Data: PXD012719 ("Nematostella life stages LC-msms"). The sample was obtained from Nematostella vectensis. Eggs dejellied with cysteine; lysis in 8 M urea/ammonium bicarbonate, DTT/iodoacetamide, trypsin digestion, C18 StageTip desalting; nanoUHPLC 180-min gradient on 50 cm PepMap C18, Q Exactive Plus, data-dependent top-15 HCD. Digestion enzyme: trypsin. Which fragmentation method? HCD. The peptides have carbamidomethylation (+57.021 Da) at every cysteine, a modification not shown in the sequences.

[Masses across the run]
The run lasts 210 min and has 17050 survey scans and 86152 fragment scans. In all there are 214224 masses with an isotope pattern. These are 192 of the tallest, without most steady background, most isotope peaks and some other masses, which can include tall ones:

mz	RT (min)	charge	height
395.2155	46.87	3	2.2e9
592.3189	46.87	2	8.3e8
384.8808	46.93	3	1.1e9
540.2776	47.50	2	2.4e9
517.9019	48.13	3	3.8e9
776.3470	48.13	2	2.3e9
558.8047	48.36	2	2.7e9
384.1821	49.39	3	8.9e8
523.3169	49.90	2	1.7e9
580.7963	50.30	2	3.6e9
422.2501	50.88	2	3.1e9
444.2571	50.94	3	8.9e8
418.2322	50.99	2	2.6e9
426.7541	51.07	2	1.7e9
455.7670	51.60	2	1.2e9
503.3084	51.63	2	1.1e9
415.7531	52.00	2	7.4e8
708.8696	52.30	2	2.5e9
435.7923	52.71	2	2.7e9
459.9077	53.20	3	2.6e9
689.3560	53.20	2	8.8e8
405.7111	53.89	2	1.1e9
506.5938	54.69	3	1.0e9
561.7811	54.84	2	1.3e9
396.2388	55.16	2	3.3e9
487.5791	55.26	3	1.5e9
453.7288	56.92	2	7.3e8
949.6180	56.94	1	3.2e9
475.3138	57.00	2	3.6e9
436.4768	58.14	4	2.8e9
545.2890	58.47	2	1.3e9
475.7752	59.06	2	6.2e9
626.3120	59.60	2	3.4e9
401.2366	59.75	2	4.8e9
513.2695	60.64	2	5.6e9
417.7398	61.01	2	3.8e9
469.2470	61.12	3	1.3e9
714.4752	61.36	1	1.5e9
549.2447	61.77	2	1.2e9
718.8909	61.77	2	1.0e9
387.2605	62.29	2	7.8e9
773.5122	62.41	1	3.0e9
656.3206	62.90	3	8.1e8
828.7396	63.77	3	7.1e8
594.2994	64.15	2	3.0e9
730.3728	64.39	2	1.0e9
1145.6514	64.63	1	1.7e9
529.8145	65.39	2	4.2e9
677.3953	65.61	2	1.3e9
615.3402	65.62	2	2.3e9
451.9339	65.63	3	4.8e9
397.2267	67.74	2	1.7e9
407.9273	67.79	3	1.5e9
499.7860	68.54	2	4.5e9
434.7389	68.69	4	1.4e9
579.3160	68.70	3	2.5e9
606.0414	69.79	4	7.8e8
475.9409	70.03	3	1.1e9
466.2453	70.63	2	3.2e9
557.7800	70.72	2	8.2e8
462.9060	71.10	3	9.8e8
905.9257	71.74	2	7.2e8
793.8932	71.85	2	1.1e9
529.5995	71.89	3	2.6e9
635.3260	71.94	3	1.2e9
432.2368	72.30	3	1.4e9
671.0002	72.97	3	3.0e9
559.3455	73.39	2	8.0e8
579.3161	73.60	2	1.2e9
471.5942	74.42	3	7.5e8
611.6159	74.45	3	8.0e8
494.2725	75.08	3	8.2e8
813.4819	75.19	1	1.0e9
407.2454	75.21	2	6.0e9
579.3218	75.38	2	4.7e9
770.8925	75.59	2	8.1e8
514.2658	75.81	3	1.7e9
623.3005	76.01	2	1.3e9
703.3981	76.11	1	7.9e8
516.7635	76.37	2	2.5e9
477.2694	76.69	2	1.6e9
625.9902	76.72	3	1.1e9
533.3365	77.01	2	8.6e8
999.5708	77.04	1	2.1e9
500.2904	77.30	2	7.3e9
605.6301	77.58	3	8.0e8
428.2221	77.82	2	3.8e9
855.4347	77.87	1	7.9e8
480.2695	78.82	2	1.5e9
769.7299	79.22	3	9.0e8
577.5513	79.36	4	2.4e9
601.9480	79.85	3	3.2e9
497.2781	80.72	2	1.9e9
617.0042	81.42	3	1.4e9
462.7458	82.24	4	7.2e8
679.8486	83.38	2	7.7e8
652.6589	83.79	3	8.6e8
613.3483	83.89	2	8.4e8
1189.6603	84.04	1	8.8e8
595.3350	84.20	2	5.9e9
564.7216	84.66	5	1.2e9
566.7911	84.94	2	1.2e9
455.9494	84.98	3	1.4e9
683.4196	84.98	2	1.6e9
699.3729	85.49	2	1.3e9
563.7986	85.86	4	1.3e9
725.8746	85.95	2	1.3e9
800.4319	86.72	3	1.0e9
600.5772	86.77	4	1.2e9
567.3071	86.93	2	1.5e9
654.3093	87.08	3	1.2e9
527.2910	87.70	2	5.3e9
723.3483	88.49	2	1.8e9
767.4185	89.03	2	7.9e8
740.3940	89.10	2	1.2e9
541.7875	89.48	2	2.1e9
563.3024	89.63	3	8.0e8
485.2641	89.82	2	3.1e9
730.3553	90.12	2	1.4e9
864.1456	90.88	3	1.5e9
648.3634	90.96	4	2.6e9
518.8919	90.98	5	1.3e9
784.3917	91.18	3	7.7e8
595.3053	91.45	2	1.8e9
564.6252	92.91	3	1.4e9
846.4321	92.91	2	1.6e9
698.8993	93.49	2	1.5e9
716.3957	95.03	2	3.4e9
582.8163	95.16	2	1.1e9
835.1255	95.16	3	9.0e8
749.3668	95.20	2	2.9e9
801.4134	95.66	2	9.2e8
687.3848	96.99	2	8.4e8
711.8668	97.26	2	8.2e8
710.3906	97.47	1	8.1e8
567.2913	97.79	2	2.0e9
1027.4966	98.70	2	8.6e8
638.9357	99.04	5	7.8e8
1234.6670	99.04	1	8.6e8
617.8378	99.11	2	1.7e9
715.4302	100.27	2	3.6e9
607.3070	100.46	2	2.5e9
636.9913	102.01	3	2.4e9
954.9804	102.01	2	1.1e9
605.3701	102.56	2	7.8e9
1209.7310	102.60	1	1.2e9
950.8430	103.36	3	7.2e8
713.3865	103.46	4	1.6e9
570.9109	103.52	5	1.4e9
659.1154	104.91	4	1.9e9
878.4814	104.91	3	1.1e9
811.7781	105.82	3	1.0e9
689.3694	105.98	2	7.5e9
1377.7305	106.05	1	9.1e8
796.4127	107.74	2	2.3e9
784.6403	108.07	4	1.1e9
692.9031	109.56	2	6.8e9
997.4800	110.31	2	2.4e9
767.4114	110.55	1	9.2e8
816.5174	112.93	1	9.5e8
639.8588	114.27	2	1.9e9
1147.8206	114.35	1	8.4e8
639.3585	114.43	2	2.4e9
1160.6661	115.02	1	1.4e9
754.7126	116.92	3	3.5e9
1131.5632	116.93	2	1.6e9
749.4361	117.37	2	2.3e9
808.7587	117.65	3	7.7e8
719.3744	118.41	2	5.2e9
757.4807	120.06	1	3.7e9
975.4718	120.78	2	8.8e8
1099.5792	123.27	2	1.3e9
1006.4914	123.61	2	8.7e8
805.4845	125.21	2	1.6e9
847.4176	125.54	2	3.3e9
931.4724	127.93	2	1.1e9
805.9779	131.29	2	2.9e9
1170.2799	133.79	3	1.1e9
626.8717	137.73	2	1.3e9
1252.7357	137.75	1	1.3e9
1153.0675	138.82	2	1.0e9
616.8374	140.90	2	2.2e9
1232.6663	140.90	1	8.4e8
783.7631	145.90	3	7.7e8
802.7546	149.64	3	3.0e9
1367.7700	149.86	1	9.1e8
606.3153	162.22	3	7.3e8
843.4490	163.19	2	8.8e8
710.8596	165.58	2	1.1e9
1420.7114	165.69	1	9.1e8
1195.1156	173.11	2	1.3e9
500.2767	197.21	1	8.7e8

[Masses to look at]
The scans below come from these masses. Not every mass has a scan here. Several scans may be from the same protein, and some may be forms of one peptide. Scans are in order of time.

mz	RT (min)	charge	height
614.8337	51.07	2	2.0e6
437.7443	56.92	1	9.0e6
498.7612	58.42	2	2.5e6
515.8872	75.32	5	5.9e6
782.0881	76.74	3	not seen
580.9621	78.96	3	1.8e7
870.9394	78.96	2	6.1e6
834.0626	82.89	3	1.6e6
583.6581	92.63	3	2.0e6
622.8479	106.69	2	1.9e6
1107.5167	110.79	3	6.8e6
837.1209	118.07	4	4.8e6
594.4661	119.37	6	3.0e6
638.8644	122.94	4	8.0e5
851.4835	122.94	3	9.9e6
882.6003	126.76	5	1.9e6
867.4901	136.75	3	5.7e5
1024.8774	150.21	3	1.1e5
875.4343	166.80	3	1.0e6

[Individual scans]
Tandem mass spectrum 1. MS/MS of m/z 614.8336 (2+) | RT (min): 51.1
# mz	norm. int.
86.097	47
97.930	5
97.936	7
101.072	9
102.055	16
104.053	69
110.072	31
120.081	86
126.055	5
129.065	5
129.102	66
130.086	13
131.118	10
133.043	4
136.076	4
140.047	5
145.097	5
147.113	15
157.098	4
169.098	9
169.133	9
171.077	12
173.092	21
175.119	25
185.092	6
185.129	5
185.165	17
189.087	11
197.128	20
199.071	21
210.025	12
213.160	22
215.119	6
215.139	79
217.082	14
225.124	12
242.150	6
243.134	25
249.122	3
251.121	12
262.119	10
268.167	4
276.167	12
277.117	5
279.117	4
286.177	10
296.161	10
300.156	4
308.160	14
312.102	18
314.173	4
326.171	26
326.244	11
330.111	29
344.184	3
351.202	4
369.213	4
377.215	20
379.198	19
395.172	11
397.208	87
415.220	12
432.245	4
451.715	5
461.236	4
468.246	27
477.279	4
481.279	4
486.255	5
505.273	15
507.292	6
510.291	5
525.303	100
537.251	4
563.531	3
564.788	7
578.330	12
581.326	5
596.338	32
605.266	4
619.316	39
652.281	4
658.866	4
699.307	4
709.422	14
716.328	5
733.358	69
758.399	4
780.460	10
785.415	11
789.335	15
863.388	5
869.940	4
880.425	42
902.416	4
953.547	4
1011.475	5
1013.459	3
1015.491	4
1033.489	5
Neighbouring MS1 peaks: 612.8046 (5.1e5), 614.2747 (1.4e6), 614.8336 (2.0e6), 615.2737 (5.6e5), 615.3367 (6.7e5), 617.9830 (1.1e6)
Match: VLLIHDSSTDK via the M+1 peak [very likely, 85%]; or something unlisted [long shot, 15%]
Source protein: Insulin-degrading enzyme (NEMVEDRAFT_v1g230057, A7SEX7)
Fragment annotation: 147.113 [y1], 537.251 [y5], 652.281 [y6], 789.335 [y7], 395.172 [y7^2+], 902.416 [y8], 451.715 [y8^2+], 1015.491 [y9], 213.160 [b2], 326.244 [b3], 129.102 [y1-H2O], 130.086 [y1-NH3], 185.165 [a2], 86.097 [imm(L/I)], 110.072 [imm(H)]

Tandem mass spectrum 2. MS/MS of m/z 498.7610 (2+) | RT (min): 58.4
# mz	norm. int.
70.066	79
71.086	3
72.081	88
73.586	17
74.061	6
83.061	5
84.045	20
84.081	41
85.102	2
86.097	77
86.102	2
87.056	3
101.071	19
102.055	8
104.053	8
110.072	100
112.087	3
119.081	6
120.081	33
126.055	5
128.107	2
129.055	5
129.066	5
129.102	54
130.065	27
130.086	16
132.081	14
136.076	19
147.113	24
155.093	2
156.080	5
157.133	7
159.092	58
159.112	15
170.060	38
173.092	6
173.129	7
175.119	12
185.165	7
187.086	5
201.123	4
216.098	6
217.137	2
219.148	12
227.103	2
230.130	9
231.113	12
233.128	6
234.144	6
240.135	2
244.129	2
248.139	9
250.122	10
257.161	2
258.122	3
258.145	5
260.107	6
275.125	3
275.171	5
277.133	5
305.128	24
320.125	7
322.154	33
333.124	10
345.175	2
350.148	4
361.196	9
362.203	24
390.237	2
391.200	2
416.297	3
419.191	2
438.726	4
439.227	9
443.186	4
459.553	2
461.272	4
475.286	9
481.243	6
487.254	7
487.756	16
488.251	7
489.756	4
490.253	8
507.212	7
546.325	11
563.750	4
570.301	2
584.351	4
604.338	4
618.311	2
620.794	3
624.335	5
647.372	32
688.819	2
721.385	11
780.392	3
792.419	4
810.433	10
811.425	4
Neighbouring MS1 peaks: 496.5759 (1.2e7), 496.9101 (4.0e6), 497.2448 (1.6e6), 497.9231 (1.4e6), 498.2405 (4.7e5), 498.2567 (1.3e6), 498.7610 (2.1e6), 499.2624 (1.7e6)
Match: WYTAISQK [near certain, 99%]
Source protein: AP complex subunit sigma (NEMVEDRAFT_v1g92832, A7RTE2)
Fragment annotation: 147.113 [y1], 275.171 [y2], 362.203 [y3], 475.286 [y4], 546.325 [y5], 647.372 [y6], 810.433 [y7], 350.148 [b2], 129.102 [y1-H2O], 130.086 [y1-NH3], 257.161 [y2-H2O], 258.145 [y2-NH3], 345.175 [y3-NH3], 792.419 [y7-H2O], 322.154 [a2], 489.756 [parent-H2O^2+], 74.061 [imm(T)], 84.045 [imm(Q-NH3)], 84.081 [imm(K-NH3)], 86.097 [imm(L/I)], 101.071 [imm(Q)], 136.076 [imm(Y)], 159.092 [imm(W)]

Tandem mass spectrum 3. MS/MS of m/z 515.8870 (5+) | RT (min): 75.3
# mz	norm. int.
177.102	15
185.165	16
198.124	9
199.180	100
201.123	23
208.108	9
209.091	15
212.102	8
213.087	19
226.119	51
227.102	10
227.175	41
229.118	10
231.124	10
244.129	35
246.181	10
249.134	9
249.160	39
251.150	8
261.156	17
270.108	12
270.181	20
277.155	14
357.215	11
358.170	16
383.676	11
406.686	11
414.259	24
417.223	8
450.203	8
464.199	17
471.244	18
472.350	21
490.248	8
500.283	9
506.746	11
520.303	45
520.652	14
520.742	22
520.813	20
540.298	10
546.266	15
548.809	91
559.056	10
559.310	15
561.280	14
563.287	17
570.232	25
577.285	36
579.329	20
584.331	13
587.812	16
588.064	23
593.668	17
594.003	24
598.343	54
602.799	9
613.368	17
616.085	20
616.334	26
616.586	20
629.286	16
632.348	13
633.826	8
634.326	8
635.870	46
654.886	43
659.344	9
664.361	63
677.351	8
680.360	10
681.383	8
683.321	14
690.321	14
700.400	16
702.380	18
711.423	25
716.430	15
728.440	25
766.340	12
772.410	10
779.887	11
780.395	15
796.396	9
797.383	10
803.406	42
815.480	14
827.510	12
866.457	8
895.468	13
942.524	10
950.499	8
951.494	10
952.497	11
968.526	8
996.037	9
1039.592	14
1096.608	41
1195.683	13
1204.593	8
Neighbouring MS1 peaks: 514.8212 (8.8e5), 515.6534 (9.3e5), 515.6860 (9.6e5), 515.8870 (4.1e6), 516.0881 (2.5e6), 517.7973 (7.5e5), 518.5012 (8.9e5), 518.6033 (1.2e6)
Match: ILDKNPDYGHILVGPDVTRPINK via the M+1 peak [near certain, 99%]
Source protein: Heparanase (NEMVEDRAFT_v1g242049, A7S0R9)
Fragment annotation: 261.156 [y2], 728.440 [y6], 827.510 [y7], 414.259 [y7^2+], 942.524 [y8], 1039.592 [y9], 520.303 [y9^2+], 1096.608 [y10], 548.809 [y10^2+], 1195.683 [y11], 598.343 [y11^2+], 654.886 [y12^2+], 711.423 [y13^2+], 593.668 [y16^3+], 996.037 [y18^2+], 664.361 [y18^3+], 702.380 [y19^3+], 227.175 [b2], 577.285 [b10^2+], 633.826 [b11^2+], 616.334 [b17^3+], 244.129 [y2-NH3], 357.215 [y3-NH3], 540.298 [y10-NH3^2+], 471.244 [b8-H2O^2+], 199.180 [a2], 201.123 [internal-VT], 212.102 [internal-NP], 213.087 [internal-PD], 229.118 [internal-LD], 251.150 [internal-HI], 270.108 [internal-GPD], 270.181 [internal-LVG], 358.170 [internal-DKN], 570.232 [internal-PDYGH], 594.003 [y16^3+ isotope], 634.326 [b11^2+ isotope]

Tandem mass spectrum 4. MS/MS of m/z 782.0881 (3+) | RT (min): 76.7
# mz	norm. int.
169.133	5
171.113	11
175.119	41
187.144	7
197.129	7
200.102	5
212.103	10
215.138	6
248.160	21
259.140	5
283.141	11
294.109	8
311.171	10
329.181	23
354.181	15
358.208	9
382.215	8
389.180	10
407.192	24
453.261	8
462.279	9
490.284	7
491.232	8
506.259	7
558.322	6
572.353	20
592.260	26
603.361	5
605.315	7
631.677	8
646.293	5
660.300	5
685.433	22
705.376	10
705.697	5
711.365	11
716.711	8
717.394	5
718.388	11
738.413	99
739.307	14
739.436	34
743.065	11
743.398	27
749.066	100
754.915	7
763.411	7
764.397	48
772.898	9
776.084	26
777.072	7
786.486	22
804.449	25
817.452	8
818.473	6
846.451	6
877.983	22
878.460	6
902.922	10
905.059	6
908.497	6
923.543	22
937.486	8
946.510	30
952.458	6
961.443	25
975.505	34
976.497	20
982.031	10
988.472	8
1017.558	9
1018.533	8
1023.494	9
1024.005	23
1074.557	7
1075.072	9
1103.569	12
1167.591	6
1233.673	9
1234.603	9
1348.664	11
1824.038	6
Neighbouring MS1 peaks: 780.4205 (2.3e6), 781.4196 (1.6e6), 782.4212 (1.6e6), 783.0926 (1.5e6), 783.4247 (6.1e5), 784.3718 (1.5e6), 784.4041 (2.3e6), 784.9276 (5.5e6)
Match: VPNAAHFVVNKEDHTLGNLLR [near certain, 99%]
Source protein: DNA-directed RNA polymerase RBP11-like dimerisation domain-containing protein (NEMVEDRAFT_v1g117224, A7SGE2)
Fragment annotation: 175.119 [y1], 572.353 [y5], 685.433 [y6], 786.486 [y7], 923.543 [y8], 462.279 [y8^2+], 705.376 [y12^2+], 754.915 [y13^2+], 804.449 [y14^2+], 877.983 [y15^2+], 946.510 [y16^2+], 982.031 [y17^2+], 1017.558 [y18^2+], 749.066 [y20^3+], 197.129 [b2], 311.171 [b3], 382.215 [b4], 711.365 [b13^2+], 169.133 [a2], 776.084 [parent-H2O^3+], 283.141 [internal-PNA], 354.181 [internal-PNAA]

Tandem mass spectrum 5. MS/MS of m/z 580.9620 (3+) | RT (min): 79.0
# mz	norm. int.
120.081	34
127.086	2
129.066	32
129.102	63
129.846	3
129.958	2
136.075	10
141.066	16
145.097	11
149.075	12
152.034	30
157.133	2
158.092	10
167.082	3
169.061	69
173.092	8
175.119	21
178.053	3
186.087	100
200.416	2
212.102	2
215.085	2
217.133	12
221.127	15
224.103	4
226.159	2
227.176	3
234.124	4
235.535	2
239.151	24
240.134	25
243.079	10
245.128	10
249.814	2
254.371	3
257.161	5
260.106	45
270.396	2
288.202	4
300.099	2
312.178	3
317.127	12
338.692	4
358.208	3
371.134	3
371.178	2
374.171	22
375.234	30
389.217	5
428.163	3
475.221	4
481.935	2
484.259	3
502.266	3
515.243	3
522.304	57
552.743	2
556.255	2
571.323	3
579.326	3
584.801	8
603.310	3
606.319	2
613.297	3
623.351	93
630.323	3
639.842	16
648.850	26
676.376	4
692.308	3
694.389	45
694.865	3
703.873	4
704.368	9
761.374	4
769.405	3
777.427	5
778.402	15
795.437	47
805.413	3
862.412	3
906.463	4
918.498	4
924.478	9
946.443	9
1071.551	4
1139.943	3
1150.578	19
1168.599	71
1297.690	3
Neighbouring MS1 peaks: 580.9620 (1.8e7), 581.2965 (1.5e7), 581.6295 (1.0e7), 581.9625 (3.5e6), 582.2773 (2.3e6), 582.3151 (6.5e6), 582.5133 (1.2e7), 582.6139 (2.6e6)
Match: GQMQKPFETATFSLR [near certain, 99%]
Source protein: Peptidyl-prolyl cis-trans isomerase (NEMVEDRAFT_v1g170242, A7SG38)
Fragment annotation: 175.119 [y1], 288.202 [y2], 375.234 [y3], 522.304 [y4], 623.351 [y5], 312.178 [y5^2+], 694.389 [y6], 795.437 [y7], 924.478 [y8], 1071.551 [y9], 1168.599 [y10], 584.801 [y10^2+], 648.850 [y11^2+], 778.402 [y13^2+], 186.087 [b2], 317.127 [b3], 946.443 [b8], 358.208 [y3-NH3], 606.319 [y5-NH3], 676.376 [y6-H2O], 338.692 [y6-H2O^2+], 777.427 [y7-H2O], 389.217 [y7-H2O^2+], 906.463 [y8-H2O], 1150.578 [y10-H2O], 639.842 [y11-H2O^2+], 703.873 [y12-H2O^2+], 704.368 [y12-NH3^2+], 169.061 [b2-NH3], 300.099 [b3-NH3], 428.163 [b4-NH3], 556.255 [b5-NH3], 515.243 [b9-H2O^2+], 158.092 [a2], 145.097 [internal-TA-CO], 173.092 [internal-TA], 217.133 [internal-PF-CO], 245.128 [internal-PF], 257.161 [internal-QK], 260.106 [internal-QM], 374.171 [internal-PFE], 475.221 [internal-PFET], 502.266 [internal-KPFE], 120.081 [imm(F)]

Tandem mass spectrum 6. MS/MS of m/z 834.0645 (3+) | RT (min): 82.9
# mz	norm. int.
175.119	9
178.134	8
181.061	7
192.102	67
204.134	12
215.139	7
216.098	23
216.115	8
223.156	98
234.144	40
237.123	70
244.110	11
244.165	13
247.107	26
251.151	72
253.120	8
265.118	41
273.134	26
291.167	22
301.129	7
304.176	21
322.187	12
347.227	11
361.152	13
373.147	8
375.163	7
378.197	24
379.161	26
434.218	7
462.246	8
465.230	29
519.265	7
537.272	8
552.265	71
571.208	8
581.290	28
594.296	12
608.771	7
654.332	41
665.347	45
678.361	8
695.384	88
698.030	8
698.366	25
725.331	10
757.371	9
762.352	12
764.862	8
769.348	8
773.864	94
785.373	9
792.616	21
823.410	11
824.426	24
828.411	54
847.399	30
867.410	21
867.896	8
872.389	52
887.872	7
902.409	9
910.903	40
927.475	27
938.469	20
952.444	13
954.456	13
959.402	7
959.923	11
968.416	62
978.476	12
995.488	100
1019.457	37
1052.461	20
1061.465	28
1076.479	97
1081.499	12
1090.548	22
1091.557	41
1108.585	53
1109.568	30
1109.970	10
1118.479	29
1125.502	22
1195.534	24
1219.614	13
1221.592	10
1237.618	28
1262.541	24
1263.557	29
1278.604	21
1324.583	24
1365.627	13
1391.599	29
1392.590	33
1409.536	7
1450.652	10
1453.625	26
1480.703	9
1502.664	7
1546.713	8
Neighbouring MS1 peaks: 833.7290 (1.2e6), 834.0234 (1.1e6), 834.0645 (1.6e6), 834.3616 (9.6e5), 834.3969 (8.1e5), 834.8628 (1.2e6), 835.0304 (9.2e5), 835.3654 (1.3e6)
Match: HIASQGYDFGWELGNEPNHLSK via the M+1 peak [near certain, 99%]
Source protein: Heparanase (NEMVEDRAFT_v1g242049, A7S0R9)
Fragment annotation: 234.144 [y2], 347.227 [y3], 695.384 [y6], 824.426 [y7], 938.469 [y8], 995.488 [y9], 1108.585 [y10], 1237.618 [y11], 1480.703 [y13], 251.151 [b2], 322.187 [b3], 537.272 [b5], 594.296 [b6], 757.371 [b7], 872.389 [b8], 1019.457 [b9], 1076.479 [b10], 1391.599 [b12], 678.361 [y6-NH3], 978.476 [y9-NH3], 1091.557 [y10-NH3], 1219.614 [y11-H2O], 304.176 [b3-H2O], 519.265 [b5-H2O], 223.156 [a2], 462.246 [internal-PNHL]

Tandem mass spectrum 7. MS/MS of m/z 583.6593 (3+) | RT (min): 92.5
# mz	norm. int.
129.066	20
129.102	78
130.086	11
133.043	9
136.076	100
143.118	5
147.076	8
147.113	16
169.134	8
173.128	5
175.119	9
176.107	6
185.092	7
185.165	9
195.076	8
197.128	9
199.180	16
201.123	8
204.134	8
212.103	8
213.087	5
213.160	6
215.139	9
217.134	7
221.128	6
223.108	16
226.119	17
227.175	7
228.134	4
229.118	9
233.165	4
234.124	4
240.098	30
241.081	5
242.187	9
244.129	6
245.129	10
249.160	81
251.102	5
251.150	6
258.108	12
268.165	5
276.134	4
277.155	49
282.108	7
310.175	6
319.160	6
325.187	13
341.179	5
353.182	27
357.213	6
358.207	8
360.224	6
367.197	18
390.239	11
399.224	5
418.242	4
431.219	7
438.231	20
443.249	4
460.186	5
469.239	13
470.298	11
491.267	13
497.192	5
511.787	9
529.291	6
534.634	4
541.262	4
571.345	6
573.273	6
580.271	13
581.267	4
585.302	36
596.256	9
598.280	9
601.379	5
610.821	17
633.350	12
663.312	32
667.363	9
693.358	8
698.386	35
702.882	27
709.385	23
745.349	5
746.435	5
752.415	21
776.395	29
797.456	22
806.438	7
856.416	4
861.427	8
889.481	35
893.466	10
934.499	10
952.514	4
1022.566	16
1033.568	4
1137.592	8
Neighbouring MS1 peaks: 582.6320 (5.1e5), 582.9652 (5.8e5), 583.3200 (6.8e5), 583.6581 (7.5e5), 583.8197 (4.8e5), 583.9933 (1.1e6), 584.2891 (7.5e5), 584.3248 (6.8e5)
Match: EQLLKDPQVIFAGYK [near certain, 99%]
Source protein: DNA-directed RNA polymerase RBP11-like dimerisation domain-containing protein (NEMVEDRAFT_v1g117224, A7SGE2)
Fragment annotation: 147.113 [y1], 310.175 [y2], 367.197 [y3], 438.231 [y4], 585.302 [y5], 698.386 [y6], 797.456 [y7], 1022.566 [y9], 511.787 [y9^2+], 1137.592 [y10], 633.350 [y11^2+], 746.435 [y13^2+], 258.108 [b2], 952.514 [b8], 129.102 [y1-H2O], 130.086 [y1-NH3], 147.076 [y2-NH3^2+], 240.098 [b2-H2O], 241.081 [b2-NH3], 353.182 [b3-H2O], 709.385 [b6-H2O], 806.438 [b7-H2O], 934.499 [b8-H2O], 1033.568 [b9-H2O], 276.134 [internal-FAG], 325.187 [internal-PQV], 341.179 [internal-KDP], 357.213 [internal-LKD], 469.239 [internal-KDPQ], 470.298 [internal-LLKD], 136.076 [imm(Y)]

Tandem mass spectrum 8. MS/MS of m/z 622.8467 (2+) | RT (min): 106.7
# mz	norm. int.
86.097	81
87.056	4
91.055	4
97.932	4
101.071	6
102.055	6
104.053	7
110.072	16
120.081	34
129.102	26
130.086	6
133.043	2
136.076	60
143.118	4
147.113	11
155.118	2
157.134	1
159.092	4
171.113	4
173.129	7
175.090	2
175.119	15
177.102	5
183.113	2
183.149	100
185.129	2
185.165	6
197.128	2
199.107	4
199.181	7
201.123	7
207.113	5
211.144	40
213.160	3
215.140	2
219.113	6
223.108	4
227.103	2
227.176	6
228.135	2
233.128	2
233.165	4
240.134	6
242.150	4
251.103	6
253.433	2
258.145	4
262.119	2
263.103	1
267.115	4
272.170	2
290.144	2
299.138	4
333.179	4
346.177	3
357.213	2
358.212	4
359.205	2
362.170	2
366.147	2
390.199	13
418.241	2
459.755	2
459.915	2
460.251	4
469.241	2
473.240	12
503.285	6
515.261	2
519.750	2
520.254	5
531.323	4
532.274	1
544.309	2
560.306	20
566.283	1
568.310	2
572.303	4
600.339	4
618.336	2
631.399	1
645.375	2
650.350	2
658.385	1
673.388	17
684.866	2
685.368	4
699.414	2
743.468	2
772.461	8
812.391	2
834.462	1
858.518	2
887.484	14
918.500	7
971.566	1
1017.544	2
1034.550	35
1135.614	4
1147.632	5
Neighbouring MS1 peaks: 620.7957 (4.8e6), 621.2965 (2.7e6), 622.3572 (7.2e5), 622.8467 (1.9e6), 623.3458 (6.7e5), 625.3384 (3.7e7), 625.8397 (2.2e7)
Match: PIFDVIGLGGEK [near certain, 99%]
Source protein: Actin-related protein 10 (NEMVEDRAFT_v1g51191, A7S805)
Fragment annotation: 147.113 [y1], 333.179 [y3], 390.199 [y4], 503.285 [y5], 560.306 [y6], 673.388 [y7], 772.461 [y8], 887.484 [y9], 1034.550 [y10], 1147.632 [y11], 211.144 [b2], 358.212 [b3], 473.240 [b4], 572.303 [b5], 129.102 [y1-H2O], 130.086 [y1-NH3], 258.145 [y2-H2O], 183.149 [a2], 544.309 [a5], 143.118 [internal-IG-CO], 171.113 [internal-IG], 185.165 [internal-VI-CO], 213.160 [internal-VI], 228.135 [internal-GLG], 263.103 [internal-FD], 362.170 [internal-FDV], 86.097 [imm(L/I)], 102.055 [imm(E)], 120.081 [imm(F)]

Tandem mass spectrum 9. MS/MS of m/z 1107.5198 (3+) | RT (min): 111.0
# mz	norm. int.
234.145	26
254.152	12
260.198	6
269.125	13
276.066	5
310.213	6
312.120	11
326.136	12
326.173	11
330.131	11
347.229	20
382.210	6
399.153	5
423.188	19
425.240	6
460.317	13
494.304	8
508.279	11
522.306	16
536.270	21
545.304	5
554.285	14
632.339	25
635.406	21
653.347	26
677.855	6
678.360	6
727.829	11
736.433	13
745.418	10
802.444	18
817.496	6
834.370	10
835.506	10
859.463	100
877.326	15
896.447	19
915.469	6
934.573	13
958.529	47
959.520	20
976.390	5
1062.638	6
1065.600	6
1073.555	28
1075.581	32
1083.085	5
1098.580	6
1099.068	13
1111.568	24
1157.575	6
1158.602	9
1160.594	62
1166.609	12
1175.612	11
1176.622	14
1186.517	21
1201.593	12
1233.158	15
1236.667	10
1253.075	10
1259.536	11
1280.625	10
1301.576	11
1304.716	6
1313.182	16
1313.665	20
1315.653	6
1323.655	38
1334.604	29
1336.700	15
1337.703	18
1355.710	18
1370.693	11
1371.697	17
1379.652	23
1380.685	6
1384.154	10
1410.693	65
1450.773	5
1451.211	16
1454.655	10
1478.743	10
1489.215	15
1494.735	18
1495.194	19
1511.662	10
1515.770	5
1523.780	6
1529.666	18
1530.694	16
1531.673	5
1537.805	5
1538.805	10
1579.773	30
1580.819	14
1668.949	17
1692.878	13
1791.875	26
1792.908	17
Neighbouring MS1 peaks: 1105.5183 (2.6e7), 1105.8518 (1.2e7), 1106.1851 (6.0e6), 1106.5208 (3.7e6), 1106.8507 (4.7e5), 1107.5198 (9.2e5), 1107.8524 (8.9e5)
Match: EVDPLVYNMSHEDPGNISYSDVGGLSEQIR [near certain, 99%]
Source protein: AAA+ ATPase domain-containing protein (NEMVEDRAFT_v1g215693, A7SQ60)
Fragment annotation: 545.304 [y4], 632.339 [y5], 745.418 [y6], 802.444 [y7], 859.463 [y8], 958.529 [y9], 1073.555 [y10], 1160.594 [y11], 1323.655 [y12], 1410.693 [y13], 1523.780 [y14], 1791.875 [y17], 896.447 [y17^2+], 1253.075 [y23^2+], 1334.604 [y24^2+], 1384.154 [y25^2+], 1489.215 [y27^2+], 554.285 [b5], 653.347 [b6], 1529.666 [b13], 326.136 [b3-H2O], 423.188 [b4-H2O], 536.270 [b5-H2O], 1511.662 [b13-H2O], 269.125 [internal-PGN], 310.213 [internal-PLV], 326.173 [internal-DPL], 382.210 [internal-PGNI], 399.153 [internal-EDPG], 425.240 [internal-VDPL]

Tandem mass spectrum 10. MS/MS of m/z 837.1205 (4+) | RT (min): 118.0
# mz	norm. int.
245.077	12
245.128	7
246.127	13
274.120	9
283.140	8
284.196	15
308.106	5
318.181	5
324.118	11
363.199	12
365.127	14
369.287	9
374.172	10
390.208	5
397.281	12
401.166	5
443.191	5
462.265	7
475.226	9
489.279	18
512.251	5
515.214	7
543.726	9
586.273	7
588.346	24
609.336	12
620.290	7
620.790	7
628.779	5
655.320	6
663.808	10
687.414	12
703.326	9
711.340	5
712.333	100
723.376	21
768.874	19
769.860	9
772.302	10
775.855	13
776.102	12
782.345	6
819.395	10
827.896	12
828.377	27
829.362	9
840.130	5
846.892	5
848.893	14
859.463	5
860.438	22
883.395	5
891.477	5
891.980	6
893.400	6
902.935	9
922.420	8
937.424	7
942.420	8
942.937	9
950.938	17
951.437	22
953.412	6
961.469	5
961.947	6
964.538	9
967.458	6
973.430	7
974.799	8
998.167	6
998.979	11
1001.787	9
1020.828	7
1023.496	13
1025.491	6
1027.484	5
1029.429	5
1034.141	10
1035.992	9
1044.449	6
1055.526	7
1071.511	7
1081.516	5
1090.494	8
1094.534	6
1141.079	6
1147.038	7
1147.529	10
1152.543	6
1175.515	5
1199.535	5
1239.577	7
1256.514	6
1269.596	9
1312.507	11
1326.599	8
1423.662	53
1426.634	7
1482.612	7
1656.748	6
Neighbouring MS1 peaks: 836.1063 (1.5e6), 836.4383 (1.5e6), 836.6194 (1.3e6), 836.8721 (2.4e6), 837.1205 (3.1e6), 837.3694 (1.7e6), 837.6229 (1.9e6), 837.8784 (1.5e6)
Match: EDPFECTHWAGLGFCLPSSEYHNFVTSR via the M+2 peak [near certain, 99%]
Source protein: ShKT domain-containing protein (NEMVEDRAFT_v1g240821, A7RUQ3)
Fragment annotation: 363.199 [y3], 462.265 [y4], 609.336 [y5], 723.376 [y6], 860.438 [y7], 1023.496 [y8], 512.251 [y8^2+], 1152.543 [y9], 1239.577 [y10], 620.290 [y10^2+], 1326.599 [y11], 663.808 [y11^2+], 1423.662 [y12], 712.333 [y12^2+], 475.226 [y12^3+], 768.874 [y13^2+], 848.893 [y14^2+], 922.420 [y15^2+], 950.938 [y16^2+], 1035.992 [y18^2+], 1071.511 [y19^2+], 245.077 [b2], 245.128 [y2-NH3], 703.326 [y12-H2O^2+], 942.420 [y16-NH3^2+], 1027.484 [y18-NH3^2+], 324.118 [b3-H2O], 1312.507 [b11-H2O], 1482.612 [b13-H2O], 246.127 [internal-CL-CO], 274.120 [internal-CL], 308.106 [internal-FC], 318.181 [internal-LGF], 365.127 [internal-GFC], 374.172 [internal-PFE], 401.166 [internal-PSSE], 620.790 [y10^2+ isotope], 951.437 [y16^2+ isotope]

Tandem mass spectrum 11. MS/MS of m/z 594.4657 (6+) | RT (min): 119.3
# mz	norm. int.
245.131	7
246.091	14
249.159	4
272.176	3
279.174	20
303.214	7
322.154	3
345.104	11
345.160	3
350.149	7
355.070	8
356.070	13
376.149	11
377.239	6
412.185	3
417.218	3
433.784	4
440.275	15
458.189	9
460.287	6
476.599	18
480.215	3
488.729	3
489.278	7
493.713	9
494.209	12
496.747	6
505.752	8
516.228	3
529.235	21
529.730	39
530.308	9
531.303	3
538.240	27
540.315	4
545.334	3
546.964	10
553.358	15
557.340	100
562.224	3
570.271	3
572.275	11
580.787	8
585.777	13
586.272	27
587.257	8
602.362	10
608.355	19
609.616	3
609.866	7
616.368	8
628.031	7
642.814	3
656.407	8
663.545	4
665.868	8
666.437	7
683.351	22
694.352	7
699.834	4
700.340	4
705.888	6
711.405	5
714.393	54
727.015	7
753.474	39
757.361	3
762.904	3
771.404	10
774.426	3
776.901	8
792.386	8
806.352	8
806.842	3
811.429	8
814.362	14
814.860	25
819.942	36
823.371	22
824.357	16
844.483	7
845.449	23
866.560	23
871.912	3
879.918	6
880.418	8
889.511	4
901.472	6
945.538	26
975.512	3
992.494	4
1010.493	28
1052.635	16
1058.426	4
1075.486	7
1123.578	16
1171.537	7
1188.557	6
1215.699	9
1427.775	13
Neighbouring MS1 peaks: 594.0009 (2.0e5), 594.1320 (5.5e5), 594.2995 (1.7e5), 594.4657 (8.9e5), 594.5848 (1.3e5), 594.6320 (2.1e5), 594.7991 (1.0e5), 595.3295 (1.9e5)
Match: QSFFHGHYALINDDLYPNPDYWLSLLHKR via the M+2 peak [near certain, 98%]
Source protein: Heparanase (NEMVEDRAFT_v1g242049, A7S0R9)
Fragment annotation: 303.214 [y2], 440.275 [y3], 553.358 [y4], 666.437 [y5], 753.474 [y6], 377.239 [y6^2+], 866.560 [y7], 433.784 [y7^2+], 1052.635 [y8], 1215.699 [y9], 608.355 [y9^2+], 665.868 [y10^2+], 1427.775 [y11], 714.393 [y11^2+], 476.599 [y11^3+], 819.942 [y13^2+], 546.964 [y13^3+], 901.472 [y14^2+], 1075.486 [b9], 538.240 [b9^2+], 1188.557 [b10], 823.371 [b14^2+], 879.918 [b15^2+], 705.888 [y11-NH3^2+], 762.904 [y12-NH3^2+], 811.429 [y13-NH3^2+], 345.160 [b3-H2O], 824.357 [b7-NH3], 412.185 [b7-H2O^2+], 493.713 [b8-H2O^2+], 494.209 [b8-NH3^2+], 529.235 [b9-H2O^2+], 529.730 [b9-NH3^2+], 1171.537 [b10-NH3], 585.777 [b10-H2O^2+], 586.272 [b10-NH3^2+], 642.814 [b11-NH3^2+], 699.834 [b12-NH3^2+], 814.362 [b14-H2O^2+], 814.860 [b14-NH3^2+], 322.154 [internal-YW-CO], 345.104 [internal-NDD], 350.149 [internal-YW], 376.149 [internal-PDY], 458.189 [internal-INDD], 700.340 [b12-NH3^2+ isotope], 880.418 [b15^2+ isotope]

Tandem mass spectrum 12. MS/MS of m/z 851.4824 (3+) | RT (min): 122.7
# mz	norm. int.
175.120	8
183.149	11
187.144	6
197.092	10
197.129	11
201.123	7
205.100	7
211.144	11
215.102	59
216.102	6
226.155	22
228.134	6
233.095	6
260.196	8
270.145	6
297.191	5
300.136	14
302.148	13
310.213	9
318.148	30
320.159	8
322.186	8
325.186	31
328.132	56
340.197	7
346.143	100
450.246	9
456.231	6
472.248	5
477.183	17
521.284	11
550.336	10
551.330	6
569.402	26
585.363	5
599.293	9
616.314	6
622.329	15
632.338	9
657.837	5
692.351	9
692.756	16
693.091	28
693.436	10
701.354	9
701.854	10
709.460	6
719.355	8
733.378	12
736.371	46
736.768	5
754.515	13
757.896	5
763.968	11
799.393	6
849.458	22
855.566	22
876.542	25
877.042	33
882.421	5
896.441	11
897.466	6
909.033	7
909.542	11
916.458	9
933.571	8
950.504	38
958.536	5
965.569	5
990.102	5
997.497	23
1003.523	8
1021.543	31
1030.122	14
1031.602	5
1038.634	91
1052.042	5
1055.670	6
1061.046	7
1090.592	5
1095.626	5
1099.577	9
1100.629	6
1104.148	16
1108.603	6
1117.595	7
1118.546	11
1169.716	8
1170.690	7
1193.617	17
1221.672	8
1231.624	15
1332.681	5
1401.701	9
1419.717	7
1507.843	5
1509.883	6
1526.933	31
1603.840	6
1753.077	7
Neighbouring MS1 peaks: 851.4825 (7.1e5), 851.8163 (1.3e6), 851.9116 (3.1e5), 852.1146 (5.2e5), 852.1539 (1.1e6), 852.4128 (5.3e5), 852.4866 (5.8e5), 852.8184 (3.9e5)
Match: [+42.0106]-ATMMPLNPKPFLNSLTGKPVIIK [near certain, 99%]
Source protein: Sm protein F (NEMVEDRAFT_v1g163667, A7RX20)
Fragment annotation: 260.196 [y2], 187.144 [y3^2+], 569.402 [y5], 754.515 [y7], 855.566 [y8], 1055.670 [y10], 1169.716 [y11], 585.363 [y11^2+], 1526.933 [y14], 763.968 [y14^2+], 876.542 [y16^2+], 933.571 [y17^2+], 990.102 [y18^2+], 1038.634 [y19^2+], 1104.148 [y20^2+], 215.102 [b2], 346.143 [b3], 477.183 [b4], 692.351 [b12^2+], 1090.592 [b20^2+], 1509.883 [y14-NH3], 1030.122 [y19-NH3^2+], 1095.626 [y20-NH3^2+], 197.092 [b2-H2O], 328.132 [b3-H2O], 318.148 [a3], 183.149 [internal-PL-CO], 197.129 [internal-PV], 201.123 [internal-SL], 205.100 [internal-TM-CO], 211.144 [internal-PL], 226.155 [internal-PK], 228.134 [internal-LN], 233.095 [internal-TM], 310.213 [internal-PVI], 325.186 [internal-PLN], 340.197 [internal-NPK], 550.336 [internal-PLNPK], 877.042 [y16^2+ isotope]

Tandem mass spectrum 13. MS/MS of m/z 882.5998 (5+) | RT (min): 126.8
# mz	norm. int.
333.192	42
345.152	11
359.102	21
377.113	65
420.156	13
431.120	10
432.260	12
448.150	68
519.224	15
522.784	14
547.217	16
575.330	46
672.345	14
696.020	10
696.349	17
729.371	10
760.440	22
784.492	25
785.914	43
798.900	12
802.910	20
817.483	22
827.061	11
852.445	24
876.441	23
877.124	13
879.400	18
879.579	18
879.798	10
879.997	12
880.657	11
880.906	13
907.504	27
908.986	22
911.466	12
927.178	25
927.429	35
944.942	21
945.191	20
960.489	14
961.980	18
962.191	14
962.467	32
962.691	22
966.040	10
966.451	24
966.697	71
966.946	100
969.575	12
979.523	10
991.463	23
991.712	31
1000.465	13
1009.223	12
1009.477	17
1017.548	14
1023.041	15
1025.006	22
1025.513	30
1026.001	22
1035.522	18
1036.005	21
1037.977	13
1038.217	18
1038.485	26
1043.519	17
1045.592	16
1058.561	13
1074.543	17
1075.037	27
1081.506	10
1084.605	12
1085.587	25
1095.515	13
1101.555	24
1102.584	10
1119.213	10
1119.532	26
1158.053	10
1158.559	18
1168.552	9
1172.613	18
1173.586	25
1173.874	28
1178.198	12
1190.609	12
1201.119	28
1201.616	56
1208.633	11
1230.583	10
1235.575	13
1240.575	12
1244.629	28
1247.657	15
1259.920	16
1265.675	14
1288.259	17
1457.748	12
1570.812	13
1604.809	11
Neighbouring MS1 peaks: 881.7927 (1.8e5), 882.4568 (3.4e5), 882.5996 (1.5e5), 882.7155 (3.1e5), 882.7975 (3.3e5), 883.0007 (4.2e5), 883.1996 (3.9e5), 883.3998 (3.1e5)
Match: CTDAVSAWYNEIKDYDYNDYTNHPGAMIGHFTQVVWK [very likely, 90%]
Source protein: ShKT domain-containing protein (NEMVEDRAFT_v1g240821, A7RUQ3)
Fragment annotation: 333.192 [y2], 432.260 [y3], 760.440 [y6], 907.504 [y7], 522.784 [y8^2+], 1570.812 [y14], 785.914 [y14^2+], 911.466 [y16^2+], 961.980 [y17^2+], 1043.519 [y18^2+], 696.020 [y18^3+], 1158.053 [y20^2+], 1000.465 [y25^3+], 1235.575 [y30^3+], 1288.259 [y32^3+], 377.113 [b3], 448.150 [b4], 547.217 [b5], 1230.583 [y21-H2O^2+], 359.102 [b3-H2O], 420.156 [a4], 519.224 [a5], 696.349 [y18^3+ isotope], 1158.559 [y20^2+ isotope]

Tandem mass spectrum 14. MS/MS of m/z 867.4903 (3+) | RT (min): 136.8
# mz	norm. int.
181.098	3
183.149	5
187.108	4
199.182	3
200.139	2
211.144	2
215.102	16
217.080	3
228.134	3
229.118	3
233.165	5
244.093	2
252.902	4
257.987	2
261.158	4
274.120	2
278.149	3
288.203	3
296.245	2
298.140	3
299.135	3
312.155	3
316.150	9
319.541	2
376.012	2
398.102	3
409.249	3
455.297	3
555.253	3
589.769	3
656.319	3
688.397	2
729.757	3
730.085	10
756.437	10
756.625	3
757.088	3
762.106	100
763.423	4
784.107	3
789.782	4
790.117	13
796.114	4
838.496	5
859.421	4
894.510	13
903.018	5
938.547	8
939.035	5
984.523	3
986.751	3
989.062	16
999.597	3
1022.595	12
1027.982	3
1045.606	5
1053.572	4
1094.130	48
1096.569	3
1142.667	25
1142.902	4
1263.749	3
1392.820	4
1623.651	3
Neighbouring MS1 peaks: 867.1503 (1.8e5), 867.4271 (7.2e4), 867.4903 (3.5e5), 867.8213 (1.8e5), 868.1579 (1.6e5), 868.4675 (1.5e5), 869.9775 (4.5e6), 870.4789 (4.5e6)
Match: VDTPPLTAEGLLEQIKENIHLLR via the M+1 peak [near certain, 99%]
Source protein: 39S ribosomal protein L41, mitochondrial (NEMVEDRAFT_v1g233671, A7SWI0)
Fragment annotation: 288.203 [y2], 894.510 [y7], 1022.595 [y8], 1263.749 [y10], 1392.820 [y11], 838.496 [y14^2+], 903.018 [y15^2+], 938.547 [y16^2+], 989.062 [y17^2+], 1045.606 [y18^2+], 1094.130 [y19^2+], 1142.667 [y20^2+], 762.106 [y20^3+], 215.102 [b2], 316.150 [b3], 261.158 [y4-NH3^2+], 688.397 [y11-NH3^2+], 298.140 [b3-H2O], 187.108 [a2], 183.149 [internal-PL-CO], 200.139 [internal-NI-CO], 211.144 [internal-PL], 228.134 [internal-NI], 244.093 [internal-EN]

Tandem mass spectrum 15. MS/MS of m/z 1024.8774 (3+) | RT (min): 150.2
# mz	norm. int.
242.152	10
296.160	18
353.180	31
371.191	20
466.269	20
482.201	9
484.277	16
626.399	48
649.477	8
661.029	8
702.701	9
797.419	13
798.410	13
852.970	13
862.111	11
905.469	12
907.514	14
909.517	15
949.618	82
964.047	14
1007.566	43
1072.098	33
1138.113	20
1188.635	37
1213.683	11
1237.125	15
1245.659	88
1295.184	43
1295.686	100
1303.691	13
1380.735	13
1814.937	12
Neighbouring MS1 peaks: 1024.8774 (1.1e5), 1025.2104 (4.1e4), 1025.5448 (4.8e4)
Match: EALGLVDTMESIFTENSGTKPLLPLQLR [very likely, 90%]
Source protein: Insulin-degrading enzyme (NEMVEDRAFT_v1g230057, A7SEX7)
Fragment annotation: 626.399 [y5], 949.618 [y8], 907.514 [y16^2+], 964.047 [y17^2+], 1007.566 [y18^2+], 1072.098 [y19^2+], 1245.659 [y22^2+], 1295.184 [y23^2+], 371.191 [b4], 484.277 [b5], 1237.125 [y22-NH3^2+], 296.160 [b3-H2O], 353.180 [b4-H2O], 466.269 [b5-H2O], 242.152 [internal-LQ], 1295.686 [y23^2+ isotope]

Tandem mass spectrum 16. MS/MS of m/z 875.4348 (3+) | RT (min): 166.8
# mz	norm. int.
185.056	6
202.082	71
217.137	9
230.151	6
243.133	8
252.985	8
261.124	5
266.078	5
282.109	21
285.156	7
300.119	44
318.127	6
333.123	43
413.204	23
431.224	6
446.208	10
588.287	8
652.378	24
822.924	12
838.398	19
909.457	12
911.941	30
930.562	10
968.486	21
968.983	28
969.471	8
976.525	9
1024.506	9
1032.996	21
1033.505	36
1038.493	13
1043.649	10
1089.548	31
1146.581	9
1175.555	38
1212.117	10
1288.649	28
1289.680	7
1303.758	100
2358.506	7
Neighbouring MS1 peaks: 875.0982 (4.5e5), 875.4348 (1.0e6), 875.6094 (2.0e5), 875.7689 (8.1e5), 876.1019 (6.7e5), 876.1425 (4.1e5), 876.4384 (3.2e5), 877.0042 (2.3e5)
Match: SNMLLELFCQVIHESCFNILR via the M+1 peak [near certain, 99%]
Source protein: Insulin-degrading enzyme (NEMVEDRAFT_v1g230057, A7SEX7)
Fragment annotation: 909.457 [y7], 1038.493 [y8], 1175.555 [y9], 588.287 [y9^2+], 1288.649 [y10], 838.398 [y13^2+], 911.941 [y14^2+], 968.486 [y15^2+], 1032.996 [y16^2+], 1089.548 [y17^2+], 202.082 [b2], 333.123 [b3], 446.208 [b4], 1024.506 [y16-NH3^2+], 185.056 [b2-NH3], 243.133 [internal-LE], 968.983 [y15^2+ isotope], 1033.505 [y16^2+ isotope]

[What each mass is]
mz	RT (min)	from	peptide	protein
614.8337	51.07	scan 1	VLLIHDSSTDK via the M+1 peak	Insulin-degrading enzyme (A7SEX7)
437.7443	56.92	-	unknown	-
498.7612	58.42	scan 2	WYTAISQK	AP complex subunit sigma (A7RTE2)
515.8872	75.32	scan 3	ILDKNPDYGHILVGPDVTRPINK via the M+1 peak	Heparanase (A7S0R9)
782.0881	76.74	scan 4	VPNAAHFVVNKEDHTLGNLLR	DNA-directed RNA polymerase RBP11-like dimerisation domain-containing protein (A7SGE2)
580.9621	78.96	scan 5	GQMQKPFETATFSLR	Peptidyl-prolyl cis-trans isomerase (A7SG38)
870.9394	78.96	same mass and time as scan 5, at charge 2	GQMQKPFETATFSLR	Peptidyl-prolyl cis-trans isomerase (A7SG38)
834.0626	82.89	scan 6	HIASQGYDFGWELGNEPNHLSK via the M+1 peak	Heparanase (A7S0R9)
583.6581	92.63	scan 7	EQLLKDPQVIFAGYK	DNA-directed RNA polymerase RBP11-like dimerisation domain-containing protein (A7SGE2)
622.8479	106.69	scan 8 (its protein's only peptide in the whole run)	PIFDVIGLGGEK	Actin-related protein 10 (A7S805) (rests on one peptide)
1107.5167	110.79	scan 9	EVDPLVYNMSHEDPGNISYSDVGGLSEQIR	AAA+ ATPase domain-containing protein (A7SQ60)
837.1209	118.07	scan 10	EDPFECTHWAGLGFCLPSSEYHNFVTSR via the M+2 peak	ShKT domain-containing protein (A7RUQ3)
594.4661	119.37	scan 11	QSFFHGHYALINDDLYPNPDYWLSLLHKR via the M+2 peak	Heparanase (A7S0R9)
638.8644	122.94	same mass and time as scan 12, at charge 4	[+42.0106]-ATMMPLNPKPFLNSLTGKPVIIK	Sm protein F (A7RX20)
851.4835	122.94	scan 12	[+42.0106]-ATMMPLNPKPFLNSLTGKPVIIK	Sm protein F (A7RX20)
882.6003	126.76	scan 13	CTDAVSAWYNEIKDYDYNDYTNHPGAMIGHFTQVVWK	ShKT domain-containing protein (A7RUQ3)
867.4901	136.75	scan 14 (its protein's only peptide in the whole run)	VDTPPLTAEGLLEQIKENIHLLR via the M+1 peak	39S ribosomal protein L41, mitochondrial (A7SWI0) (rests on one peptide)
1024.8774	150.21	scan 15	EALGLVDTMESIFTENSGTKPLLPLQLR	Insulin-degrading enzyme (A7SEX7)
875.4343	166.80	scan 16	SNMLLELFCQVIHESCFNILR via the M+1 peak	Insulin-degrading enzyme (A7SEX7)

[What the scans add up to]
- Scans 1, 15 and 16: 3 peptides of Insulin-degrading enzyme (NEMVEDRAFT_v1g230057, A7SEX7). These scans cover residues 32-42, 685-712 and 745-765 of its 947 residues.
- Scans 3, 6 and 11: 3 peptides of Heparanase (NEMVEDRAFT_v1g242049, A7S0R9). These scans cover residues 153-174, 194-216 and 329-357 of its 487 residues.
- Scans 4 and 7: 2 peptides of DNA-directed RNA polymerase RBP11-like dimerisation domain-containing protein (NEMVEDRAFT_v1g117224, A7SGE2). These scans cover residues 27-62 of its 117 residues.
- Scans 10 and 13: 2 peptides of ShKT domain-containing protein (NEMVEDRAFT_v1g240821, A7RUQ3). These scans cover residues 36-63 and 158-194 of its 240 residues.